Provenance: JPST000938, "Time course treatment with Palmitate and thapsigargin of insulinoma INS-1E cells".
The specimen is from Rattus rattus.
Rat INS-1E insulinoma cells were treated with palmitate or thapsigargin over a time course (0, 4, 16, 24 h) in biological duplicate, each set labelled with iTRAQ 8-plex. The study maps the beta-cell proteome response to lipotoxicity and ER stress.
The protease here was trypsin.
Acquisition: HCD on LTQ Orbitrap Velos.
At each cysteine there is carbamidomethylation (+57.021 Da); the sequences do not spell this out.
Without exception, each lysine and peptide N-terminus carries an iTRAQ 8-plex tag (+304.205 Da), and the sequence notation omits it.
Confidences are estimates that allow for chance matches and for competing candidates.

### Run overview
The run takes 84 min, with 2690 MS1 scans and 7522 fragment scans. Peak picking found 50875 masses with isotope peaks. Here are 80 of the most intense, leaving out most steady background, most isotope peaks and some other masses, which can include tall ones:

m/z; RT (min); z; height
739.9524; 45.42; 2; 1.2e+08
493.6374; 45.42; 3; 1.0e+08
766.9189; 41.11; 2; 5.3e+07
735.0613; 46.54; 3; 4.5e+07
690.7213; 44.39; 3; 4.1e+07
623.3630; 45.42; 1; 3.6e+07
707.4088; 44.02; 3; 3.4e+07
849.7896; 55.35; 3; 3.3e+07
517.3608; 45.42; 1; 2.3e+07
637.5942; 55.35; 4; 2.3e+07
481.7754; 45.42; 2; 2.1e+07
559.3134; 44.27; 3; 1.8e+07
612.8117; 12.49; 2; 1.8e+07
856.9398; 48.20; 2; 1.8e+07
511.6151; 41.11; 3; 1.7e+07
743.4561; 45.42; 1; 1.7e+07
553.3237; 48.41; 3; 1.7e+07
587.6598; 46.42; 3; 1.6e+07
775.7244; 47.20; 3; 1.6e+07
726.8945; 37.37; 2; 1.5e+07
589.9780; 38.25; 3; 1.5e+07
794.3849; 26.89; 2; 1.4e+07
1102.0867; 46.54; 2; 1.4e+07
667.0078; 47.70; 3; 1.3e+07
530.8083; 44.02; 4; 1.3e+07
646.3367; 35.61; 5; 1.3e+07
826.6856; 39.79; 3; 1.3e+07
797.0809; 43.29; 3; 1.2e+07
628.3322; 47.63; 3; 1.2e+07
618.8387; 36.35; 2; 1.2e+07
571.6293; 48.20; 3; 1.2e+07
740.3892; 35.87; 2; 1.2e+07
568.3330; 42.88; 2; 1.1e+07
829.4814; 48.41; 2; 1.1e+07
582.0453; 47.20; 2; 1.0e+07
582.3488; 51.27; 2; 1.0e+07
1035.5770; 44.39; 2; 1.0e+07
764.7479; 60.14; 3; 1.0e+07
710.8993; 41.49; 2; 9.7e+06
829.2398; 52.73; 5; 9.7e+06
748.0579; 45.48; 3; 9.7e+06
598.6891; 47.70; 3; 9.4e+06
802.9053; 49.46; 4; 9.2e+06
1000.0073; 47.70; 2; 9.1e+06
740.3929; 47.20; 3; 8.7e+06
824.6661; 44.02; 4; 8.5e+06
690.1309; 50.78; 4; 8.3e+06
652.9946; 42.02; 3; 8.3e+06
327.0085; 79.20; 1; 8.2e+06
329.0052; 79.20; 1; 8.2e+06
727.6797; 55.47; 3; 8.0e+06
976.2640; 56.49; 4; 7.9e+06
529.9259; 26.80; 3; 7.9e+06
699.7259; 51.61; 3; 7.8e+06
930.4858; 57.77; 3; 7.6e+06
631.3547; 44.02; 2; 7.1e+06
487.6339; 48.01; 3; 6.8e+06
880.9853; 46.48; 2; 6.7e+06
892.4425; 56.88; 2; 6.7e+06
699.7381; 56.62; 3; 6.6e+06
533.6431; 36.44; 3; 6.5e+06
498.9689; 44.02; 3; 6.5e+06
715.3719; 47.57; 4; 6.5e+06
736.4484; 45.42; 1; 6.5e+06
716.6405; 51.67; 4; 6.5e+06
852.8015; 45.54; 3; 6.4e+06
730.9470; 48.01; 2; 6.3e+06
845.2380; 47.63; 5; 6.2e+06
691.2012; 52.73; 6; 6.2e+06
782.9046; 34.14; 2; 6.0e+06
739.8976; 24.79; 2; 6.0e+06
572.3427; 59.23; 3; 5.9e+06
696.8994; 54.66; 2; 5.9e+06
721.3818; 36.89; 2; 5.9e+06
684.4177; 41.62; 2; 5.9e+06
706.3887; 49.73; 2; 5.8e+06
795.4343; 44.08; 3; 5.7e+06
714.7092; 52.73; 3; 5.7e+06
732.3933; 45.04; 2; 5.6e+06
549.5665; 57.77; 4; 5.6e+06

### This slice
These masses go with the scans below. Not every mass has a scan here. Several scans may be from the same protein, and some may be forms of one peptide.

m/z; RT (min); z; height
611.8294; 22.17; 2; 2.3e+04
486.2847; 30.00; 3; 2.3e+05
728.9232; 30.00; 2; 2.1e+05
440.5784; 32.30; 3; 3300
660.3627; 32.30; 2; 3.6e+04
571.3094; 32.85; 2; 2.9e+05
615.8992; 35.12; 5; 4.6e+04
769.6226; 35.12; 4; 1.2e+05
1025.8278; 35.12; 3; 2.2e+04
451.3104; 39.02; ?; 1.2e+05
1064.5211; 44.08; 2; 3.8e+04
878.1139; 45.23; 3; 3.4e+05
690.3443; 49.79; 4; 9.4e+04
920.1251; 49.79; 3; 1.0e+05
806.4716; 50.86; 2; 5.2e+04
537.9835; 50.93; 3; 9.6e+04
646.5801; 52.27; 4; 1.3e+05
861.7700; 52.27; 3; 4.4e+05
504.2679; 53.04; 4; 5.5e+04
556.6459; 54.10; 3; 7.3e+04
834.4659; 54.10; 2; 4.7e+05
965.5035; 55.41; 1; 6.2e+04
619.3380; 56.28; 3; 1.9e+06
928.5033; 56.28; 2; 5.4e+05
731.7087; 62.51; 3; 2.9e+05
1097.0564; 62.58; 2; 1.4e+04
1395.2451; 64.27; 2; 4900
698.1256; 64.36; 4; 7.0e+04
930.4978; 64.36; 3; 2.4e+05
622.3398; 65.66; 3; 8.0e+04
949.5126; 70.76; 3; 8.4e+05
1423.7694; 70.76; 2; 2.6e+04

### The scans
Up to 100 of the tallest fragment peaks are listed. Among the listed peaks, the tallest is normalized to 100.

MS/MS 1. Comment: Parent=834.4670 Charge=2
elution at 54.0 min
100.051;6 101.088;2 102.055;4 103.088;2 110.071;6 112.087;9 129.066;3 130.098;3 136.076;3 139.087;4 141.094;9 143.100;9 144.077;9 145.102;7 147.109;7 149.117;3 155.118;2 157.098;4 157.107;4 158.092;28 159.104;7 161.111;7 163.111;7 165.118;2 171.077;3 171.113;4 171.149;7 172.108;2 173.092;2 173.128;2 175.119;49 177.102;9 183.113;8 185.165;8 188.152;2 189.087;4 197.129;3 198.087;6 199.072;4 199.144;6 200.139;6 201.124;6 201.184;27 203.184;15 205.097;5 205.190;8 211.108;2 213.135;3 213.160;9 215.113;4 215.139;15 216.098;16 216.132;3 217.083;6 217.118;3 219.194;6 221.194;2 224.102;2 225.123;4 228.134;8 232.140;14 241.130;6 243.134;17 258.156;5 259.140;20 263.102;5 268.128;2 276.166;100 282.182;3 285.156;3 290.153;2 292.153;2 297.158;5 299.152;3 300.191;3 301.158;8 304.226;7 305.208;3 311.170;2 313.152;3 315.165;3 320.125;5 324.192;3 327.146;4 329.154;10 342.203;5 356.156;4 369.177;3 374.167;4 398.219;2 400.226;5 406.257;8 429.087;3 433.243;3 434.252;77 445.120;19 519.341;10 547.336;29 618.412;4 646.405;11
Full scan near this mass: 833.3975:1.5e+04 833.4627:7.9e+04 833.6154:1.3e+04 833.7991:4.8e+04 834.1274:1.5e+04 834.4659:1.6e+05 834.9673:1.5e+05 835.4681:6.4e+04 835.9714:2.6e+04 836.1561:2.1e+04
What each peak is:
  175.12 y1 +R
  276.17 y2 +T
  434.25 b1 +E
  547.34 b2 +L
  646.41 b3 +V
  157.11 y1-H2O
  158.09 y1-NH3
  258.16 y2-H2O
  259.14 y2-NH3
  374.17 y3-NH3
  406.26 a1
  519.34 a2
  618.41 a3
  171.11 internal LG
  171.15 internal VV-CO
  173.13 internal VT-CO
  177.10 internal GF-CO
  183.11 internal VT-H2O
  185.17 internal LV-CO
  189.09 internal DT-CO
  198.09 internal TN-H2O
  199.07 internal DT-H2O
  199.14 internal VV
  200.14 internal NL-CO
  201.12 internal VT
  205.10 internal GF
  213.16 internal LV
  216.10 internal TN
  217.08 internal DT
  228.13 internal NL
  263.10 internal FD
  282.18 internal VVT-H2O
  285.16 internal NLG
  297.16 internal VTN-H2O
  300.19 internal VVT
  315.17 internal VTN
  320.13 internal GFD
  102.06 E immonium
  112.09 R-NH3 immonium
  305.21 cleaved tag
Assignment: ELVVTNLGFDTR
Est. probability: 90%
Protein: ATP-dependent 6-phosphofructokinase, platelet type (Pfkp, P47860, Rattus norvegicus)

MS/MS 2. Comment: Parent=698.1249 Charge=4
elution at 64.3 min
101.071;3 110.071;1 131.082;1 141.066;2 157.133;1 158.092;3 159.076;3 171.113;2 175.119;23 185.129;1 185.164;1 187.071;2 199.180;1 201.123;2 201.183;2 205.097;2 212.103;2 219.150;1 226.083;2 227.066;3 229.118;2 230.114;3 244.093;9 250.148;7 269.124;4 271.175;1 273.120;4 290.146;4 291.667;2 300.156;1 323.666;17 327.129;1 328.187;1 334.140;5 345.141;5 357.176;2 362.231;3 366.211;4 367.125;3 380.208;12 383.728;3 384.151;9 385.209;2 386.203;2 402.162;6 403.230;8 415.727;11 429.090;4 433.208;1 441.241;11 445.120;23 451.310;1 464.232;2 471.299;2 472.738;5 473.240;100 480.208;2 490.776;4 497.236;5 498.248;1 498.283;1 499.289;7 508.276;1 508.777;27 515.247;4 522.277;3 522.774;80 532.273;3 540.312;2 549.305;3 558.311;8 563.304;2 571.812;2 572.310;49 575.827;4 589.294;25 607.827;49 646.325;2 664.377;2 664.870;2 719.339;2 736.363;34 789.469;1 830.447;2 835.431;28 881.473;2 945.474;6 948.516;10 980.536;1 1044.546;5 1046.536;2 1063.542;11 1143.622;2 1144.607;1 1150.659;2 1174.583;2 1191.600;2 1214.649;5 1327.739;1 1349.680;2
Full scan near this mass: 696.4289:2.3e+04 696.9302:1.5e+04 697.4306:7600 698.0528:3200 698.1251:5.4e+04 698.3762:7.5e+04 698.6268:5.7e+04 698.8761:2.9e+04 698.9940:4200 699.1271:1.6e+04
What each peak is:
  175.12 y1 +R
  290.15 y2 +D
  403.23 y3 +I
  532.27 y4 +E
  589.29 y5 +G
  736.36 y6 +F
  835.43 y7 +V
  948.52 y8 +I
  1063.54 y9 +D
  1191.60 y10 +Q
  1349.68 y12 +GT
  980.54 y18 2+
  362.23 b1 +G
  499.29 b2 +H
  250.15 b2 2+
  646.33 b3 +M(+15.99)
  323.67 b3 2+
  380.21 b4 2+ +L
  830.45 b5 +A
  415.73 b5 2+
  945.47 b6 +D
  473.24 b6 2+
  1044.55 b7 +V
  522.77 b7 2+
  1143.62 b8 +V
  572.31 b8 2+
  1214.65 b9 +A
  607.83 b9 2+
  1327.74 b10 +I
  664.38 b10 2+
  158.09 y1-NH3
  273.12 y2-NH3
  386.20 y3-NH3
  515.25 y4-NH3
  719.34 y6-NH3
  1174.58 y10-NH3
  881.47 b6-CH4SO
  464.23 b6-H2O 2+
  563.30 b8-H2O 2+
  1150.66 b9-CH4SO
  471.30 a2
  131.08 internal GT-CO
  141.07 internal GT-H2O
  157.13 internal LA-CO
  159.08 internal GT
  171.11 internal VA
  185.13 internal LA
  187.07 internal AD
  201.12 internal DI-CO
  205.10 internal FG
  212.10 internal TQ-H2O
  229.12 internal DI
  230.11 internal TQ
  244.09 internal QD
  300.16 internal LAD
  327.13 internal TQD-H2O
  328.19 internal DIV
  334.14 internal FGE
  345.14 internal TQD
  357.18 internal QDI
  385.21 internal ADVV
  402.16 internal GTQD
  433.21 internal VFGE
  101.07 Q immonium
  110.07 H immonium
  664.87 b10 2+ isotope
  1144.61 b8 isotope
Assignment: GHM(+15.99)LADVVAIIGTQDIVFGEIDR
Est. probability: 99%
Protein: NADH dehydrogenase [ubiquinone] iron-sulfur protein 2, mitochondrial (Ndufs2, Q641Y2, Rattus norvegicus)

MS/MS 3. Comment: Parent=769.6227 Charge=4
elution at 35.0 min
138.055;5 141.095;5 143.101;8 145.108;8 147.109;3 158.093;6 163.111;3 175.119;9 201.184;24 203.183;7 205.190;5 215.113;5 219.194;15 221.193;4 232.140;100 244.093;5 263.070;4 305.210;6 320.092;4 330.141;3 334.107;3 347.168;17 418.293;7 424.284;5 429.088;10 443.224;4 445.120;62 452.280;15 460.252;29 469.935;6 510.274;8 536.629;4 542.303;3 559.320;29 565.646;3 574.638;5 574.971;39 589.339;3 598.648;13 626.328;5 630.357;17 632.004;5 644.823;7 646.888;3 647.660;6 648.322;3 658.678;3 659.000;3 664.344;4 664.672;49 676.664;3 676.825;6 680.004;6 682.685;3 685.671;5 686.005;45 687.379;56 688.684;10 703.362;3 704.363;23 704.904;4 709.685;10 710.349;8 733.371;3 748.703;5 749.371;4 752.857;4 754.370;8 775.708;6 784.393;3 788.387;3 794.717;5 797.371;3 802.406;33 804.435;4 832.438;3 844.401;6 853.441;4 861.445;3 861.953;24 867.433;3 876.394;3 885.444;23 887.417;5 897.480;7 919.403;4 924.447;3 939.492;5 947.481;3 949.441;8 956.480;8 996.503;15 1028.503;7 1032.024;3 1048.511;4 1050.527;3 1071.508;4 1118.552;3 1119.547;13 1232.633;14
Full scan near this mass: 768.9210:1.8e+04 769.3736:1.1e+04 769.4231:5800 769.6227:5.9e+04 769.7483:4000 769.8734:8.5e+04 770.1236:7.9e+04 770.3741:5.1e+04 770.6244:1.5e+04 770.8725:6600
What each peak is:
  175.12 y1 +R
  232.14 y2 +G
  347.17 y3 +D
  460.25 y4 +L
  559.32 y5 +V
  630.36 y6 +A
  687.38 y7 +G
  802.41 y8 +D
  949.44 y9 +M(+15.99)
  452.28 b1 +F
  589.34 b2 +H
  704.36 b3 +D
  646.89 b5 2+ +KR
  469.94 b6 3+ +D
  804.44 b8 2+ +AE
  536.63 b8 3+
  861.95 b9 2+ +D
  574.97 b9 3+
  897.48 b10 2+ +A
  598.65 b10 3+
  647.66 b11 3+ +M(+15.99)
  1028.50 b12 2+ +D
  686.01 b12 3+
  709.69 b13 3+ +A
  158.09 y1-NH3
  215.11 y2-NH3
  330.14 y3-NH3
  443.22 y4-NH3
  784.39 y8-H2O
  885.44 y9-CH4SO
  956.48 y10-CH4SO
  1071.51 y11-CH4SO
  853.44 b9-NH3 2+
  424.28 a1
  244.09 internal DGA
  263.07 internal M(+15.99)D
  320.09 internal M(+15.99)DG
  334.11 internal DAM(+15.99)
  305.21 cleaved tag
Assignment: FHDKRDAEDAM(+15.99)DAM(+15.99)DGAVLDGR
Est. probability: 99%
Protein: Serine/arginine-rich splicing factor 2 (Srsf2, Q6PDU1, Rattus norvegicus)

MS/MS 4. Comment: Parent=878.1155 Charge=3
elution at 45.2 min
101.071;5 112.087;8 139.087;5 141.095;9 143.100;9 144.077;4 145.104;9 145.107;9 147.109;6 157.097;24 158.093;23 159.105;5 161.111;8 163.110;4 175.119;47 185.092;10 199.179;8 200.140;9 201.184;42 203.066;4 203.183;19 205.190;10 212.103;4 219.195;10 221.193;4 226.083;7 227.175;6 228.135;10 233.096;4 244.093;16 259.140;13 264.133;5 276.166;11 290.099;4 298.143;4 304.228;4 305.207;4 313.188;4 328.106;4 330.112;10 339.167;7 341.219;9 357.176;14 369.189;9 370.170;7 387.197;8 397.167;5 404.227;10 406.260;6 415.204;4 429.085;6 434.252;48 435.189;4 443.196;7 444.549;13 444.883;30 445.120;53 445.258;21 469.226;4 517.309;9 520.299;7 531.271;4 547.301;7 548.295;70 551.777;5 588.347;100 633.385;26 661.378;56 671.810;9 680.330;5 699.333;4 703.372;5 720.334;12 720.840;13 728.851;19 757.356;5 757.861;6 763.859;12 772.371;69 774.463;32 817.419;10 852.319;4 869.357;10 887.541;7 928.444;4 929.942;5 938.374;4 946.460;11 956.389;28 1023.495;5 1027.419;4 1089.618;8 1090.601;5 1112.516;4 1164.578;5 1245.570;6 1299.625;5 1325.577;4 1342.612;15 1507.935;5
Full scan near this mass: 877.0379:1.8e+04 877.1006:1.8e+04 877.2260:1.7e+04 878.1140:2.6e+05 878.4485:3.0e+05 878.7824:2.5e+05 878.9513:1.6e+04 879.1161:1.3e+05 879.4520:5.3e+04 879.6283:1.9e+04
What each peak is:
  175.12 y1 +R
  276.17 y2 +T
  404.23 y3 +Q
  517.31 y4 +I
  588.35 y5 +A
  703.37 y6 +D
  817.42 y7 +N
  946.46 y8 +E
  551.78 y9 2+ +R
  680.33 y11 2+ +PC
  728.85 y12 2+ +P
  772.37 y13 2+ +S
  929.94 y16 2+ +LSD
  434.25 b1 +E
  548.30 b2 +N
  661.38 b3 +L
  774.46 b4 +L
  887.54 b5 +L
  1089.62 b7 +SD
  158.09 y1-NH3
  259.14 y2-NH3
  387.20 y3-NH3
  928.44 y8-H2O
  1245.57 y10-NH3
  1342.61 y11-NH3
  671.81 y11-NH3 2+
  720.33 y12-NH3 2+
  763.86 y13-NH3 2+
  531.27 b2-NH3
  406.26 a1
  520.30 a2
  633.39 a3
  157.10 internal SP-CO
  185.09 internal SP
  199.18 internal LL-CO
  200.14 internal NL-CO
  203.07 internal SD
  226.08 internal EN-H2O
  227.18 internal LL
  228.14 internal NL
  244.09 internal EN
  290.10 internal SDS
  313.19 internal AIQ
  341.22 internal NLL
  397.17 internal DSPP
  101.07 Q immonium
  112.09 R-NH3 immonium
  720.84 y12-NH3 2+ isotope
Assignment: ENLLLSDSPPCRENDAIQTR
Est. probability: 99%
Protein: Rho-associated protein kinase 2 (Rock2, Q62868, Rattus norvegicus)

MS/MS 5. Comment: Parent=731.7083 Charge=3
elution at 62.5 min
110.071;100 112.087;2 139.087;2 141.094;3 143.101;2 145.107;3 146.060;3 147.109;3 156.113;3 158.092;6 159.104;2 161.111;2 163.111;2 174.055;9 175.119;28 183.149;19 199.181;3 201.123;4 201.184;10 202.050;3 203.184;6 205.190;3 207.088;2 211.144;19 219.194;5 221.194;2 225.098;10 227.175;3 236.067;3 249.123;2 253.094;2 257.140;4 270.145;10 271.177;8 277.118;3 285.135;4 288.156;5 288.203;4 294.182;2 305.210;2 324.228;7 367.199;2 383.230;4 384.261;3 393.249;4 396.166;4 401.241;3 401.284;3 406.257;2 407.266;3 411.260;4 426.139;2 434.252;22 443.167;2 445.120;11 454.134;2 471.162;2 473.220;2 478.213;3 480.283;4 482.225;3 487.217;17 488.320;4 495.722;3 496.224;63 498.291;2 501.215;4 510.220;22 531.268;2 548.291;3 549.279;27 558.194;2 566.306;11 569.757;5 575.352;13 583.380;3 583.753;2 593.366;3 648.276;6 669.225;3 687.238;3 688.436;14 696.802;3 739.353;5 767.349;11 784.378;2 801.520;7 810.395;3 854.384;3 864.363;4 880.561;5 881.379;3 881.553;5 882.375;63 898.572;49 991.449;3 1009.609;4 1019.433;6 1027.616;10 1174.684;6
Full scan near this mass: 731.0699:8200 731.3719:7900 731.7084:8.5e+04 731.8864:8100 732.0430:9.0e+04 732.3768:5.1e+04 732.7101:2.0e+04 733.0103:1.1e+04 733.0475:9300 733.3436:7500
What each peak is:
  175.12 y1 +R
  288.20 y2 +L
  401.28 y3 +L
  488.32 y4 +S
  575.35 y5 +S
  688.44 y6 +L
  801.52 y7 +L
  898.57 y8 +P
  1027.62 y9 +E
  1174.68 y10 +F
  434.25 b1 +E
  549.28 b2 +D
  767.35 b3 +W(+31.99)
  882.38 b4 +D
  1019.43 b5 +H
  510.22 b5 2+
  583.75 b6 2+ +F
  648.28 b7 2+ +E
  696.80 b8 2+ +P
  158.09 y1-NH3
  271.18 y2-NH3
  384.26 y3-NH3
  880.56 y8-H2O
  881.55 y8-NH3
  1009.61 y9-H2O
  531.27 b2-H2O
  864.36 b4-H2O
  501.22 b5-H2O 2+
  406.26 a1
  739.35 a3
  854.38 a4
  991.45 a5
  183.15 internal PL-CO
  199.18 internal LL-CO
  201.12 internal LS
  211.14 internal PL
  225.10 internal DH-CO
  227.18 internal LL
  249.12 internal FE-CO
  253.09 internal DH
  257.14 internal HF-CO
  270.15 internal LSS-H2O
  277.12 internal FE
  285.14 internal HF
  288.16 internal LSS
  324.23 internal PLL
  401.24 internal LLSS
  411.26 internal PLLS
  471.16 internal W(+31.99)DH
  498.29 internal PLLSS
  110.07 H immonium
  112.09 R-NH3 immonium
  305.21 cleaved tag
Assignment: EDW(+31.99)DHFEPLLSSLLR
Est. probability: 90%
Protein: Pyruvate dehydrogenase phosphatase regulatory subunit, mitochondrial (Pdpr, A0A8I5ZQQ3, Rattus norvegicus)

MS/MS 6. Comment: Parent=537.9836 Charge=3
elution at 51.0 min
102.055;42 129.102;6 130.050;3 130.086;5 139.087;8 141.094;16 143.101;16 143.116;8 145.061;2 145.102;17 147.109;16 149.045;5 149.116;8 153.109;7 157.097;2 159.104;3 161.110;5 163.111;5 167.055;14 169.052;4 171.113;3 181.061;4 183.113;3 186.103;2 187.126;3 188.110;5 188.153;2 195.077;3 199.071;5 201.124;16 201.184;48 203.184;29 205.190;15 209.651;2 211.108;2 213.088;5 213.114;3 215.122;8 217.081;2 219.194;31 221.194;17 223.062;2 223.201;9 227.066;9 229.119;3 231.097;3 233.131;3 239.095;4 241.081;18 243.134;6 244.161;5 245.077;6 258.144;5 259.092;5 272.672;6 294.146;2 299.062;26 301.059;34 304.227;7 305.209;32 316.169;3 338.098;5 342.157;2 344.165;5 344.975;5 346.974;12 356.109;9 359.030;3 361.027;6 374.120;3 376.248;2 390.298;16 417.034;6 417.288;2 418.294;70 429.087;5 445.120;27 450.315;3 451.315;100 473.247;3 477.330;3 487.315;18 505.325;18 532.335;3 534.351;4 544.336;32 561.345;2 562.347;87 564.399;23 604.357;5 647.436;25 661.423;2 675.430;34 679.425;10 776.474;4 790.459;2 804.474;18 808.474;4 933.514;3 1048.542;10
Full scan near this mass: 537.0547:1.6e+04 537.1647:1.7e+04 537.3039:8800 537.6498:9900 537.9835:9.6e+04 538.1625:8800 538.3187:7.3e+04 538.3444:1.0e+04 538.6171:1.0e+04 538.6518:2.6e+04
What each peak is:
  451.32 y1 +K
  564.40 y2 +L
  679.43 y3 +D
  808.47 y4 +E
  418.29 b1 +I
  505.33 b2 +S
  562.35 b3 +G
  675.43 b4 +L
  804.47 b5 +E
  933.51 b6 +E
  1048.54 b7 +D
  661.42 y3-H2O
  790.46 y4-H2O
  487.32 b2-H2O
  544.34 b3-H2O
  390.30 a1
  477.33 a2
  534.35 a3
  647.44 a4
  776.47 a5
  258.14 internal SGL
  356.11 internal EED-H2O
  374.12 internal EED
  102.06 E immonium
  305.21 cleaved tag
Assignment: ISGLEEDLK
Est. probability: 99%
Protein: Rho-associated protein kinase 2 (Rock2, Q62868, Rattus norvegicus)

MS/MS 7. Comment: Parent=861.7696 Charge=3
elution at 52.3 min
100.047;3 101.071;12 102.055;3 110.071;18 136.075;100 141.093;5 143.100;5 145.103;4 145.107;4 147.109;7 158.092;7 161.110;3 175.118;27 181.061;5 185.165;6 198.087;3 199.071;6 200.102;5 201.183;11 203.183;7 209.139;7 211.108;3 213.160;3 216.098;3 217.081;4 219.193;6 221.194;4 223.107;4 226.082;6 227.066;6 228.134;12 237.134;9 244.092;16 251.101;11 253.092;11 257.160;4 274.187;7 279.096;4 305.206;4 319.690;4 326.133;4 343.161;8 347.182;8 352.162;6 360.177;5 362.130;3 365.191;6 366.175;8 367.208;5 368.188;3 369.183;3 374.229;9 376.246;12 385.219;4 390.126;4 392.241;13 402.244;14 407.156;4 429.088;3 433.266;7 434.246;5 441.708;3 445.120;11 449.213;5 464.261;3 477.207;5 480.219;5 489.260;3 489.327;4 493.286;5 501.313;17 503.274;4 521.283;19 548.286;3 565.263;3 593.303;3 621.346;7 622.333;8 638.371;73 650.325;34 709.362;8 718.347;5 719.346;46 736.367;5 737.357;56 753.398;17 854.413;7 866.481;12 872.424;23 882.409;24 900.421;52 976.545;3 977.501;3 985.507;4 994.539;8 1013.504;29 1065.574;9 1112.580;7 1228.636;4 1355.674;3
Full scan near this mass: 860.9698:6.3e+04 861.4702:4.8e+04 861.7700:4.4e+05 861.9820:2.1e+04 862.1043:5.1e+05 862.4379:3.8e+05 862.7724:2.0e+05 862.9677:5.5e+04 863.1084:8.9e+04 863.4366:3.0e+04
What each peak is:
  175.12 y1 +R
  274.19 y2 +V
  402.24 y3 +Q
  501.31 y4 +V
  638.37 y5 +H
  319.69 y5 2+
  753.40 y6 +D
  866.48 y7 +L
  994.54 y8 +Q
  1065.57 y9 +A
  1228.64 y10 +Y
  736.37 y12 2+ +QD
  392.24 b1 +S
  521.28 b2 +E
  650.33 b3 +E
  737.36 b4 +S
  900.42 b5 +Y
  1013.50 b6 +L
  1112.58 b7 +V
  158.09 y1-NH3
  257.16 y2-NH3
  385.22 y3-NH3
  621.35 y5-NH3
  489.26 y8-NH3 2+
  503.27 b2-H2O
  719.35 b4-H2O
  882.41 b5-H2O
  493.29 a2
  622.33 a3
  709.36 a4
  872.42 a5
  985.51 a6
  185.17 internal LV-CO
  199.07 internal ES-H2O
  200.10 internal AQ
  209.14 internal HV-CO
  213.16 internal LV
  216.10 internal QD-CO
  217.08 internal ES
  223.11 internal SY-CO
  228.13 internal VQ
  237.13 internal HV
  244.09 internal QD
  251.10 internal SY
  253.09 internal DH
  279.10 internal DY
  343.16 internal VQD
  352.16 internal DHV
  365.19 internal HVQ
  366.18 internal LDH
  407.16 internal QDY
  464.26 internal HVQV
  480.22 internal DHVQ
  101.07 Q immonium
  102.06 E immonium
  110.07 H immonium
  136.08 Y immonium
  305.21 cleaved tag
Assignment: SEESYLVQDYAQLDHVQVR
Est. probability: 99%
Protein: LOC687105 protein (Arhgef16, B2GUW2, Rattus norvegicus)

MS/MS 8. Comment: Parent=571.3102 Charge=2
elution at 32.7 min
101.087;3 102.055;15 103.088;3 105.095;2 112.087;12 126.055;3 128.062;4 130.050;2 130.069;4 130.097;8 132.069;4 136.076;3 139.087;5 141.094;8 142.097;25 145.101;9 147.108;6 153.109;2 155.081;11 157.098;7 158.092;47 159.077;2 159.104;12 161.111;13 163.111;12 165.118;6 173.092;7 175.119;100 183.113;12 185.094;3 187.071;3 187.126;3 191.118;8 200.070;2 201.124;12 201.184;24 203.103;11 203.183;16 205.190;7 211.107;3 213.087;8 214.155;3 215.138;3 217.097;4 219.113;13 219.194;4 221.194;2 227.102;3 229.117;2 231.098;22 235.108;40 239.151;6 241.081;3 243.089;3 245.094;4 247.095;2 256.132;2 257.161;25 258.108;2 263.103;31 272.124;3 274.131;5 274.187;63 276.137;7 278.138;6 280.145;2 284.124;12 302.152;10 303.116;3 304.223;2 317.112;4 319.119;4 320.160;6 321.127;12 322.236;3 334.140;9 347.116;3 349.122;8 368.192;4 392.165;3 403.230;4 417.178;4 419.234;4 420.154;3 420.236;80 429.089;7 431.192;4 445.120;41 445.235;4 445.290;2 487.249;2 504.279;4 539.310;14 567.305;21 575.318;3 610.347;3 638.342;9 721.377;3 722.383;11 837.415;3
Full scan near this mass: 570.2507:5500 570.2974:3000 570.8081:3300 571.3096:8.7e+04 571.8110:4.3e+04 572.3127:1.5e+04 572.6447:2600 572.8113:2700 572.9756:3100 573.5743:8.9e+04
What each peak is:
  175.12 y1 +R
  274.19 y2 +V
  403.23 y3 +E
  504.28 y4 +T
  575.32 y5 +A
  722.38 y6 +F
  420.24 b1 +D
  567.31 b2 +F
  638.34 b3 +A
  158.09 y1-NH3
  257.16 y2-NH3
  487.25 y4-NH3
  721.38 b4-H2O
  539.31 a2
  610.35 a3
  302.15 internal FAT-H2O
  320.16 internal FAT
  102.06 E immonium
  112.09 R-NH3 immonium
Assignment: DFATEVR
Est. probability: 99%
Protein: Signal transducing adapter molecule 2 (Stam2, Q5XHY7, Rattus norvegicus)

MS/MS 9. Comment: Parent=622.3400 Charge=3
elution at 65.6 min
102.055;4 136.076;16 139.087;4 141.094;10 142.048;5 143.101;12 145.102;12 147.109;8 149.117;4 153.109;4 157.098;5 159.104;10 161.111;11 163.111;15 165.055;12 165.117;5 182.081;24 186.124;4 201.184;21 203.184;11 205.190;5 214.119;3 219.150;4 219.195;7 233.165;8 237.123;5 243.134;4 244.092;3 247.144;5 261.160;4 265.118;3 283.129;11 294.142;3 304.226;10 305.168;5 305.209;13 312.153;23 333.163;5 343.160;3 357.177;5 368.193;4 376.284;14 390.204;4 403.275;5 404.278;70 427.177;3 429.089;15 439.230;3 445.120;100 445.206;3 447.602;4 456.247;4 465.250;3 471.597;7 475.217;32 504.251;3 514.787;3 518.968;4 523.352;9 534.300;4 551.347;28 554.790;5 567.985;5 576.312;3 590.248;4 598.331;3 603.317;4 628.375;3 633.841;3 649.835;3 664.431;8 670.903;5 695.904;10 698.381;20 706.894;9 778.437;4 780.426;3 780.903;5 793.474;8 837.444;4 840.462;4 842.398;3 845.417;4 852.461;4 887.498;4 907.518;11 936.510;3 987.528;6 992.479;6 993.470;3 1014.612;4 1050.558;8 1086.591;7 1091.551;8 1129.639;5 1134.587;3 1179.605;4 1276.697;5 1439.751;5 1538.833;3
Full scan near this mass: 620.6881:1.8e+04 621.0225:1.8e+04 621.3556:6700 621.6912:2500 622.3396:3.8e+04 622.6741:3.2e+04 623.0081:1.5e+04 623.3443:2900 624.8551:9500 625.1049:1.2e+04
What each peak is: nothing assigned
Assignment: unidentified

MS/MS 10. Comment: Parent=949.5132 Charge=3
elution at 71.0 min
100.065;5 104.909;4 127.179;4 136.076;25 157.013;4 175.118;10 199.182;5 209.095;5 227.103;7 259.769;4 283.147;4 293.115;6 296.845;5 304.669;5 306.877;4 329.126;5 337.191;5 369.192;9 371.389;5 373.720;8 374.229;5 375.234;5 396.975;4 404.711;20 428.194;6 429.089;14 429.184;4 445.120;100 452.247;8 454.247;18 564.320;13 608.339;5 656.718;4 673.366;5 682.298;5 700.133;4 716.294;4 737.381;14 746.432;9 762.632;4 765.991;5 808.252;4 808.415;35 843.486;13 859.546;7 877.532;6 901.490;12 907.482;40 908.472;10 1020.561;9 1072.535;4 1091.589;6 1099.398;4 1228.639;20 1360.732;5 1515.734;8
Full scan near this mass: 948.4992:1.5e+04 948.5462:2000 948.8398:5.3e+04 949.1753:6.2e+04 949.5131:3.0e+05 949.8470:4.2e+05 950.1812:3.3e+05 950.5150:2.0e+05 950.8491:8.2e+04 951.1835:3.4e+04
What each peak is:
  175.12 y1 +R
  375.23 y3 +SL
  901.49 y8
  1228.64 y11 +PET
  452.25 b1 +M(+15.99)
  608.34 b3 +GV
  737.38 b4 +E
  808.42 b5 +A
  907.48 b6 +V
  1020.56 b7 +L
  843.49 b6-CH4SO
  329.13 internal PAC
  428.19 internal PACV
  908.47 b6 isotope
Assignment: M(+15.99)GVEAVLALLEATPETPACVVSLR
Est. probability: 90%
Protein: ATP-dependent 6-phosphofructokinase, platelet type (Pfkp, P47860, Rattus norvegicus)

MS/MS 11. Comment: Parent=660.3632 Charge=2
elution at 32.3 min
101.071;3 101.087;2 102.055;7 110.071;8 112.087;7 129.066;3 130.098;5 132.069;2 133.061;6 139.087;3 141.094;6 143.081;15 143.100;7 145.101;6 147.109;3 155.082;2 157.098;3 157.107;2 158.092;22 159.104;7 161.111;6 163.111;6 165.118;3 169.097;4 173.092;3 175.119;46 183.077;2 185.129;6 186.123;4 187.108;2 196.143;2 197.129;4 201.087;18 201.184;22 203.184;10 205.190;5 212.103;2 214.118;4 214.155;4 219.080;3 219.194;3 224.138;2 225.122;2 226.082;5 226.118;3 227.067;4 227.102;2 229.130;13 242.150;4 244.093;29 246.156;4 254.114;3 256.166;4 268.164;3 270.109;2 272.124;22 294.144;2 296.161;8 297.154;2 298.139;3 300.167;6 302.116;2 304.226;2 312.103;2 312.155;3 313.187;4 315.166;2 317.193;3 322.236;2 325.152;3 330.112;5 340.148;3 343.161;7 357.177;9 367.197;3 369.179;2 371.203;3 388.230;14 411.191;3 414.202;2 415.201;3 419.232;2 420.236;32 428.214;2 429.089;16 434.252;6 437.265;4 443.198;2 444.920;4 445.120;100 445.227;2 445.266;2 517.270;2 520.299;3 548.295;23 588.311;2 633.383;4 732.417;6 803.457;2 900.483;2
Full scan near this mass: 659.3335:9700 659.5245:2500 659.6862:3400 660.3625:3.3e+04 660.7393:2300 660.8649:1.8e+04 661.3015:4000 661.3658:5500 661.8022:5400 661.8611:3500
What each peak is:
  175.12 y1 +R
  246.16 y2 +A
  317.19 y3 +A
  388.23 y4 +A
  517.27 y5 +E
  588.31 y6 +A
  900.48 y9 +QLA
  420.24 b1 +D
  548.30 b2 +Q
  732.42 b4 +LA
  803.46 b5 +A
  157.11 y1-H2O
  158.09 y1-NH3
  229.13 y2-NH3
  300.17 y3-NH3
  371.20 y4-NH3
  520.30 a2
  633.38 a3
  214.12 internal AAA
  254.11 internal AAE-H2O
  256.17 internal LAA
  272.12 internal AAE
  313.19 internal QLA
  343.16 internal AAEA
  101.07 Q immonium
  102.06 E immonium
  112.09 R-NH3 immonium
Assignment: DQLAAEAAAR
Est. probability: 99%
Protein: Carboxyl-terminal PDZ ligand of neuronal nitric oxide synthase protein (Nos1ap, O54960, Rattus norvegicus)

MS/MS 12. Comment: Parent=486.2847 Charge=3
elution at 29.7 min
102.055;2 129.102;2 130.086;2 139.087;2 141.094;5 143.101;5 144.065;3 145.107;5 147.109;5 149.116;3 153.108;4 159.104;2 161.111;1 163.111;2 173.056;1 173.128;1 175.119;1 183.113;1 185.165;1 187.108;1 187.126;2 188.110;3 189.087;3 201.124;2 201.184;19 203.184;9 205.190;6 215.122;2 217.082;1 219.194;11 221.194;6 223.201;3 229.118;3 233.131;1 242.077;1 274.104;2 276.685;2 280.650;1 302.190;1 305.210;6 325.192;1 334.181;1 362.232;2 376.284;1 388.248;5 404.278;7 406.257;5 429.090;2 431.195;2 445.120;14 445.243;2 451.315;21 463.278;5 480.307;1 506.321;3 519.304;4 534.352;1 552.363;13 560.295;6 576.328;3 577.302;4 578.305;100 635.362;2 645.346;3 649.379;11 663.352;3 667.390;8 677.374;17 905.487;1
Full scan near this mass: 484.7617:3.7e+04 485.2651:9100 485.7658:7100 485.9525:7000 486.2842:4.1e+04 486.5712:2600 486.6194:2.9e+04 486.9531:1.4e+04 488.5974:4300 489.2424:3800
What each peak is:
  451.32 y1 +K
  552.36 y2 +T
  276.69 y2 2+
  667.39 y3 +D
  406.26 b1 +T
  463.28 b2 +G
  578.31 b3 +D
  677.37 b4 +V
  905.49 b6 +ID
  534.35 y2-H2O
  649.38 y3-H2O
  325.19 y3-H2O 2+
  560.30 b3-H2O
  173.06 internal GD
  189.09 internal DT-CO
  201.12 internal ID-CO
  217.08 internal DT
  229.12 internal ID
  305.21 cleaved tag
Assignment: TGDVIDTK
Est. probability: 99%
Protein: Protein FAM3C (Fam3c, Q810F4, Rattus norvegicus)

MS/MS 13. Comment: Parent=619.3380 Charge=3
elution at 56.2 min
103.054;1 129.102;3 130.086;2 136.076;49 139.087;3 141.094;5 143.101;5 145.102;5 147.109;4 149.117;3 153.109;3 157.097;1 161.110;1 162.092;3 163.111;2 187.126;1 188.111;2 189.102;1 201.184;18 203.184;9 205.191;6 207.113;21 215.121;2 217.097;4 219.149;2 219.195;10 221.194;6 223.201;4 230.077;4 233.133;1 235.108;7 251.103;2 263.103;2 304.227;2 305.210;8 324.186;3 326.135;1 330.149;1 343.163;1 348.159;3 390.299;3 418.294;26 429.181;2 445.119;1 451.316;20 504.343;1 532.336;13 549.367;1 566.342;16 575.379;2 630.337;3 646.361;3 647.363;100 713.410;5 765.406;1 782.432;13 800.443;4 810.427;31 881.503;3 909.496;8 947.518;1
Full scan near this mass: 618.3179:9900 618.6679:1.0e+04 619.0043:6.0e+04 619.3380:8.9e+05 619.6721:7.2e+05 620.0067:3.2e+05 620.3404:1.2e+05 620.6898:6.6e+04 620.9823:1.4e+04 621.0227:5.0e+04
What each peak is:
  451.32 y1 +K
  566.34 y2 +D
  713.41 y3 +F
  800.44 y4 +S
  947.52 y5 +F
  418.29 b1 +L
  532.34 b2 +N
  647.36 b3 +D
  810.43 b4 +Y
  909.50 b5 +V
  782.43 y4-H2O
  630.34 b3-NH3
  390.30 a1
  504.34 a2
  881.50 a5
  207.11 internal FS-CO
  217.10 internal FS-H2O
  230.08 internal ND
  235.11 internal FS
  263.10 internal FD
  136.08 Y immonium
  305.21 cleaved tag
Assignment: LNDYVFSFDK
Est. probability: 99%
Protein: Arginine--tRNA ligase, cytoplasmic (Rars1, P40329, Rattus norvegicus)

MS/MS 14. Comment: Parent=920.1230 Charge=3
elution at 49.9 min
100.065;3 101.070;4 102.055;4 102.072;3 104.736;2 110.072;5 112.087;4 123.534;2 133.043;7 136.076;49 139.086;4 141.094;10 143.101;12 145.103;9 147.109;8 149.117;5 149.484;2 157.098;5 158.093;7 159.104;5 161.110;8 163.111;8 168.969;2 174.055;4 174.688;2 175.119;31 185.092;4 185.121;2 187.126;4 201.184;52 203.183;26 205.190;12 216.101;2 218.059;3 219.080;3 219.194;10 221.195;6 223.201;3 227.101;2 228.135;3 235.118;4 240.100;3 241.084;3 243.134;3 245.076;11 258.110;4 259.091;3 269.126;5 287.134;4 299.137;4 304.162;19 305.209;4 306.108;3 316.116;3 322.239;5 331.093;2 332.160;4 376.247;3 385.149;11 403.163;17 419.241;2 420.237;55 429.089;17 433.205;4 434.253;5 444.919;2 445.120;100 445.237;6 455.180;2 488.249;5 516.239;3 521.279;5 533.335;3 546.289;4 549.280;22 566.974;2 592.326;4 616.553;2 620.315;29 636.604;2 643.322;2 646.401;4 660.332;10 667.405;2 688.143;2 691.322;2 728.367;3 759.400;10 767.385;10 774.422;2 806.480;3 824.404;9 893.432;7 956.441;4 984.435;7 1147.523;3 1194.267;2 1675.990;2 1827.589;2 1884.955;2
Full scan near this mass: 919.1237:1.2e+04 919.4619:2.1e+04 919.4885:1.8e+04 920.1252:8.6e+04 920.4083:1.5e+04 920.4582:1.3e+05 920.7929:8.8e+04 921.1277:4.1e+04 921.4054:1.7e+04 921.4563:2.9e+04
What each peak is:
  175.12 y1 +R
  304.16 y2 +E
  433.21 y3 +E
  546.29 y4 +L
  660.33 y5 +N
  759.40 y6 +V
  420.24 b1 +D
  549.28 b2 +E
  620.32 b3 +A
  767.39 b4 +F
  824.40 b5 +G
  984.44 b6 +C
  1147.52 b7 +Y
  158.09 y1-NH3
  287.13 y2-NH3
  521.28 a2
  592.33 a3
  956.44 a6
  101.07 Q immonium
  102.06 E immonium
  112.09 R-NH3 immonium
  133.04 C(cam) immonium
  136.08 Y immonium
  305.21 cleaved tag
Assignment: DEAFGCYYQEKVNLEER
Est. probability: 99%
Protein: Signal transducer and activator of transcription (Stat2, Q5XI26, Rattus norvegicus)

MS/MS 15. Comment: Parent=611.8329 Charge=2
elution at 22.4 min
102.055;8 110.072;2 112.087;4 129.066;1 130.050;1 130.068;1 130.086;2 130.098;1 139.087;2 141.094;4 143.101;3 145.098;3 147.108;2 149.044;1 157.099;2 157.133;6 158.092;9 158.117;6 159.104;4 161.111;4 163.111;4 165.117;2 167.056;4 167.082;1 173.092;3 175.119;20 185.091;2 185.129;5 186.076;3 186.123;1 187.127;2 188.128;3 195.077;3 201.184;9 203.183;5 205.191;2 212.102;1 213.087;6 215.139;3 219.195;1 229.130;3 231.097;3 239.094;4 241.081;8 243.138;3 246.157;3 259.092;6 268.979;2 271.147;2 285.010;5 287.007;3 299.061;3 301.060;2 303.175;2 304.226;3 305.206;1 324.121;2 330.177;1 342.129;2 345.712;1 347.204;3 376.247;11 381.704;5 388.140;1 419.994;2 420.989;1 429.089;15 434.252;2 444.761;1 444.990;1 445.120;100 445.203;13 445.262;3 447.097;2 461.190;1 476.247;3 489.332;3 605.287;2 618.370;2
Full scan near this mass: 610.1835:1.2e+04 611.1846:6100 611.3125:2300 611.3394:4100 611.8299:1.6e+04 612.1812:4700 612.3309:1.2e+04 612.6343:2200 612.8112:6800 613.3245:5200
What each peak is:
  175.12 y1 +R
  246.16 y2 +A
  347.20 y3 +T
  476.25 y4 +E
  605.29 y5 +E
  376.25 b1 +A
  489.33 b2 +L
  618.37 b3 +E
  158.09 y1-NH3
  229.13 y2-NH3
  330.18 y3-NH3
  102.06 E immonium
  112.09 R-NH3 immonium
Assignment: ALEEETAR
Est. probability: 99%
Protein: Membrane-associated phosphatidylinositol transfer protein 1 (Pitpnm1, Q5U2N3, Rattus norvegicus)

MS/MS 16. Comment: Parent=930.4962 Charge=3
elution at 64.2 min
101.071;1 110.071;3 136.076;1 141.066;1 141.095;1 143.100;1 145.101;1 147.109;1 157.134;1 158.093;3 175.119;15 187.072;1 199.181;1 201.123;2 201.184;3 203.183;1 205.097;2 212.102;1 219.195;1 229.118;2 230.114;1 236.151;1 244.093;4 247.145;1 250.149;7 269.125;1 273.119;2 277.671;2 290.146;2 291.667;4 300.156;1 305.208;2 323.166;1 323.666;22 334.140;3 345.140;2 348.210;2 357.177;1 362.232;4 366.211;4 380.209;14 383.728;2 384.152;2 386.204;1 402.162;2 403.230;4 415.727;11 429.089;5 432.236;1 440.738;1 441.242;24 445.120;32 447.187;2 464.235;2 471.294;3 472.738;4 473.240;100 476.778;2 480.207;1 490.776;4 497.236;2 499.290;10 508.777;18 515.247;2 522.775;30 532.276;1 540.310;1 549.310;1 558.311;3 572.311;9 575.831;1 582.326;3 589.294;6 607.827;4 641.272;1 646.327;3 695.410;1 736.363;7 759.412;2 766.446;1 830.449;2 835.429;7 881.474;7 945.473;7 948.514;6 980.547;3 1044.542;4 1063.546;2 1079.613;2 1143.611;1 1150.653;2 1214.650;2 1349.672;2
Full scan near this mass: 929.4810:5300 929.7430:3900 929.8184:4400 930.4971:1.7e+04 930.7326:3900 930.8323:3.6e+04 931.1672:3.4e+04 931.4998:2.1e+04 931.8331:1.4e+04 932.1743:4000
The same neutral mass as scan 2, in a different charge state and at about the same time. Shared peaks include that scan's y3, y4, y5, y6, y7, y8, y9 and y12.
What each peak is:
  175.12 y1 +R
  290.15 y2 +D
  403.23 y3 +I
  532.28 y4 +E
  589.29 y5 +G
  736.36 y6 +F
  835.43 y7 +V
  948.51 y8 +I
  1063.55 y9 +D
  1349.67 y12 +GTQ
  362.23 b1 +G
  499.29 b2 +H
  250.15 b2 2+
  646.33 b3 +M(+15.99)
  323.67 b3 2+
  759.41 b4 +L
  380.21 b4 2+
  830.45 b5 +A
  415.73 b5 2+
  945.47 b6 +D
  473.24 b6 2+
  1044.54 b7 +V
  522.78 b7 2+
  1143.61 b8 +V
  572.31 b8 2+
  1214.65 b9 +A
  607.83 b9 2+
  158.09 y1-NH3
  273.12 y2-NH3
  386.20 y3-NH3
  515.25 y4-NH3
  582.33 b3-CH4SO
  695.41 b4-CH4SO
  766.45 b5-CH4SO
  881.47 b6-CH4SO
  464.24 b6-H2O 2+
  980.55 b7-CH4SO
  1079.61 b8-CH4SO
  1150.65 b9-CH4SO
  471.29 a2
  187.07 internal AD
  201.12 internal DI-CO
  205.10 internal FG
  212.10 internal TQ-H2O
  229.12 internal DI
  230.11 internal TQ
  244.09 internal QD
  247.15 internal VF
  300.16 internal LAD
  334.14 internal FGE
  345.14 internal TQD
  357.18 internal QDI
  402.16 internal GTQD
  447.19 internal M(+15.99)LAD
  101.07 Q immonium
  110.07 H immonium
  305.21 cleaved tag
Assignment: GHM(+15.99)LADVVAIIGTQDIVFGEIDR
Est. probability: 99%
Protein: NADH dehydrogenase [ubiquinone] iron-sulfur protein 2, mitochondrial (Ndufs2, Q641Y2, Rattus norvegicus)

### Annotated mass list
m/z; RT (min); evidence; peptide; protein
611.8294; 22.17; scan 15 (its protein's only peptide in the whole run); ALEEETAR; Pitpnm1 (rests on one peptide)
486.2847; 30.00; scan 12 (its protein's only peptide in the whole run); TGDVIDTK; Fam3c (rests on one peptide)
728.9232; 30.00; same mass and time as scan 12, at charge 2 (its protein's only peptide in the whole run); TGDVIDTK; Fam3c (rests on one peptide)
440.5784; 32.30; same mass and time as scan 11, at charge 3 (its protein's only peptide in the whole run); DQLAAEAAAR; Nos1ap (rests on one peptide)
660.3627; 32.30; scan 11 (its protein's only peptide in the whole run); DQLAAEAAAR; Nos1ap (rests on one peptide)
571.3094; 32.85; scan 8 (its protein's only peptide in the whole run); DFATEVR; Stam2 (rests on one peptide)
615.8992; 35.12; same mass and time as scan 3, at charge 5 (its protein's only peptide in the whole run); FHDKRDAEDAM(+15.99)DAM(+15.99)DGAVLDGR; Srsf2 (rests on one peptide)
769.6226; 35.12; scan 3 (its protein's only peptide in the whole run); FHDKRDAEDAM(+15.99)DAM(+15.99)DGAVLDGR; Srsf2 (rests on one peptide)
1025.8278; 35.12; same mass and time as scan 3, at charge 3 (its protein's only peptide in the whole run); FHDKRDAEDAM(+15.99)DAM(+15.99)DGAVLDGR; Srsf2 (rests on one peptide)
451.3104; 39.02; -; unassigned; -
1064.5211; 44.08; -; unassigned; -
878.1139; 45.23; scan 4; ENLLLSDSPPCRENDAIQTR; Rock2
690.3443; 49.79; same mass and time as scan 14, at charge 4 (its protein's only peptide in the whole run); DEAFGCYYQEKVNLEER; Stat2 (rests on one peptide)
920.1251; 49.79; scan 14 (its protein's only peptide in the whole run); DEAFGCYYQEKVNLEER; Stat2 (rests on one peptide)
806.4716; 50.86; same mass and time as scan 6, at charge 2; ISGLEEDLK; Rock2
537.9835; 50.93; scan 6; ISGLEEDLK; Rock2
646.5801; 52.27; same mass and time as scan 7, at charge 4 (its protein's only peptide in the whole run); SEESYLVQDYAQLDHVQVR; Arhgef16 (rests on one peptide)
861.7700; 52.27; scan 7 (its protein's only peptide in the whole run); SEESYLVQDYAQLDHVQVR; Arhgef16 (rests on one peptide)
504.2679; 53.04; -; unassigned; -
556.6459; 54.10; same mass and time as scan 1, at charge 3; ELVVTNLGFDTR; Pfkp
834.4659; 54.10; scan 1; ELVVTNLGFDTR; Pfkp
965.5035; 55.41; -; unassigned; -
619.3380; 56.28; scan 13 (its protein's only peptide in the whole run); LNDYVFSFDK; Rars1 (rests on one peptide)
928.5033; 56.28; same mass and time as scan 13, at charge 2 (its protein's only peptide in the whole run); LNDYVFSFDK; Rars1 (rests on one peptide)
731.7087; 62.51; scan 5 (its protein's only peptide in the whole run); EDW(+31.99)DHFEPLLSSLLR; Pdpr (rests on one peptide)
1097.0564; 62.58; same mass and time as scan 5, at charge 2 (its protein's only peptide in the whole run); EDW(+31.99)DHFEPLLSSLLR; Pdpr (rests on one peptide)
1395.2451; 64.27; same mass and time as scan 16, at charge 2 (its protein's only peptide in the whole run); GHM(+15.99)LADVVAIIGTQDIVFGEIDR; Ndufs2 (rests on one peptide)
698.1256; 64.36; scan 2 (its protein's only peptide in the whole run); GHM(+15.99)LADVVAIIGTQDIVFGEIDR; Ndufs2 (rests on one peptide)
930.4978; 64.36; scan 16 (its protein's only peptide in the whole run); GHM(+15.99)LADVVAIIGTQDIVFGEIDR; Ndufs2 (rests on one peptide)
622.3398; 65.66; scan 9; unassigned; -
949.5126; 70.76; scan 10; M(+15.99)GVEAVLALLEATPETPACVVSLR; Pfkp
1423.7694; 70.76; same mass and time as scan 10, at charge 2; M(+15.99)GVEAVLALLEATPETPACVVSLR; Pfkp

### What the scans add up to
- Scans 1 and 10: 2 peptides of ATP-dependent 6-phosphofructokinase, platelet type (Pfkp, P47860, Rattus norvegicus). These scans cover residues 290-301 and 325-348 of its 788 residues.
- Scans 4 and 6: 2 peptides of Rho-associated protein kinase 2 (Rock2, Q62868, Rattus norvegicus). These scans cover residues 418-437 and 648-656 of its 1388 residues.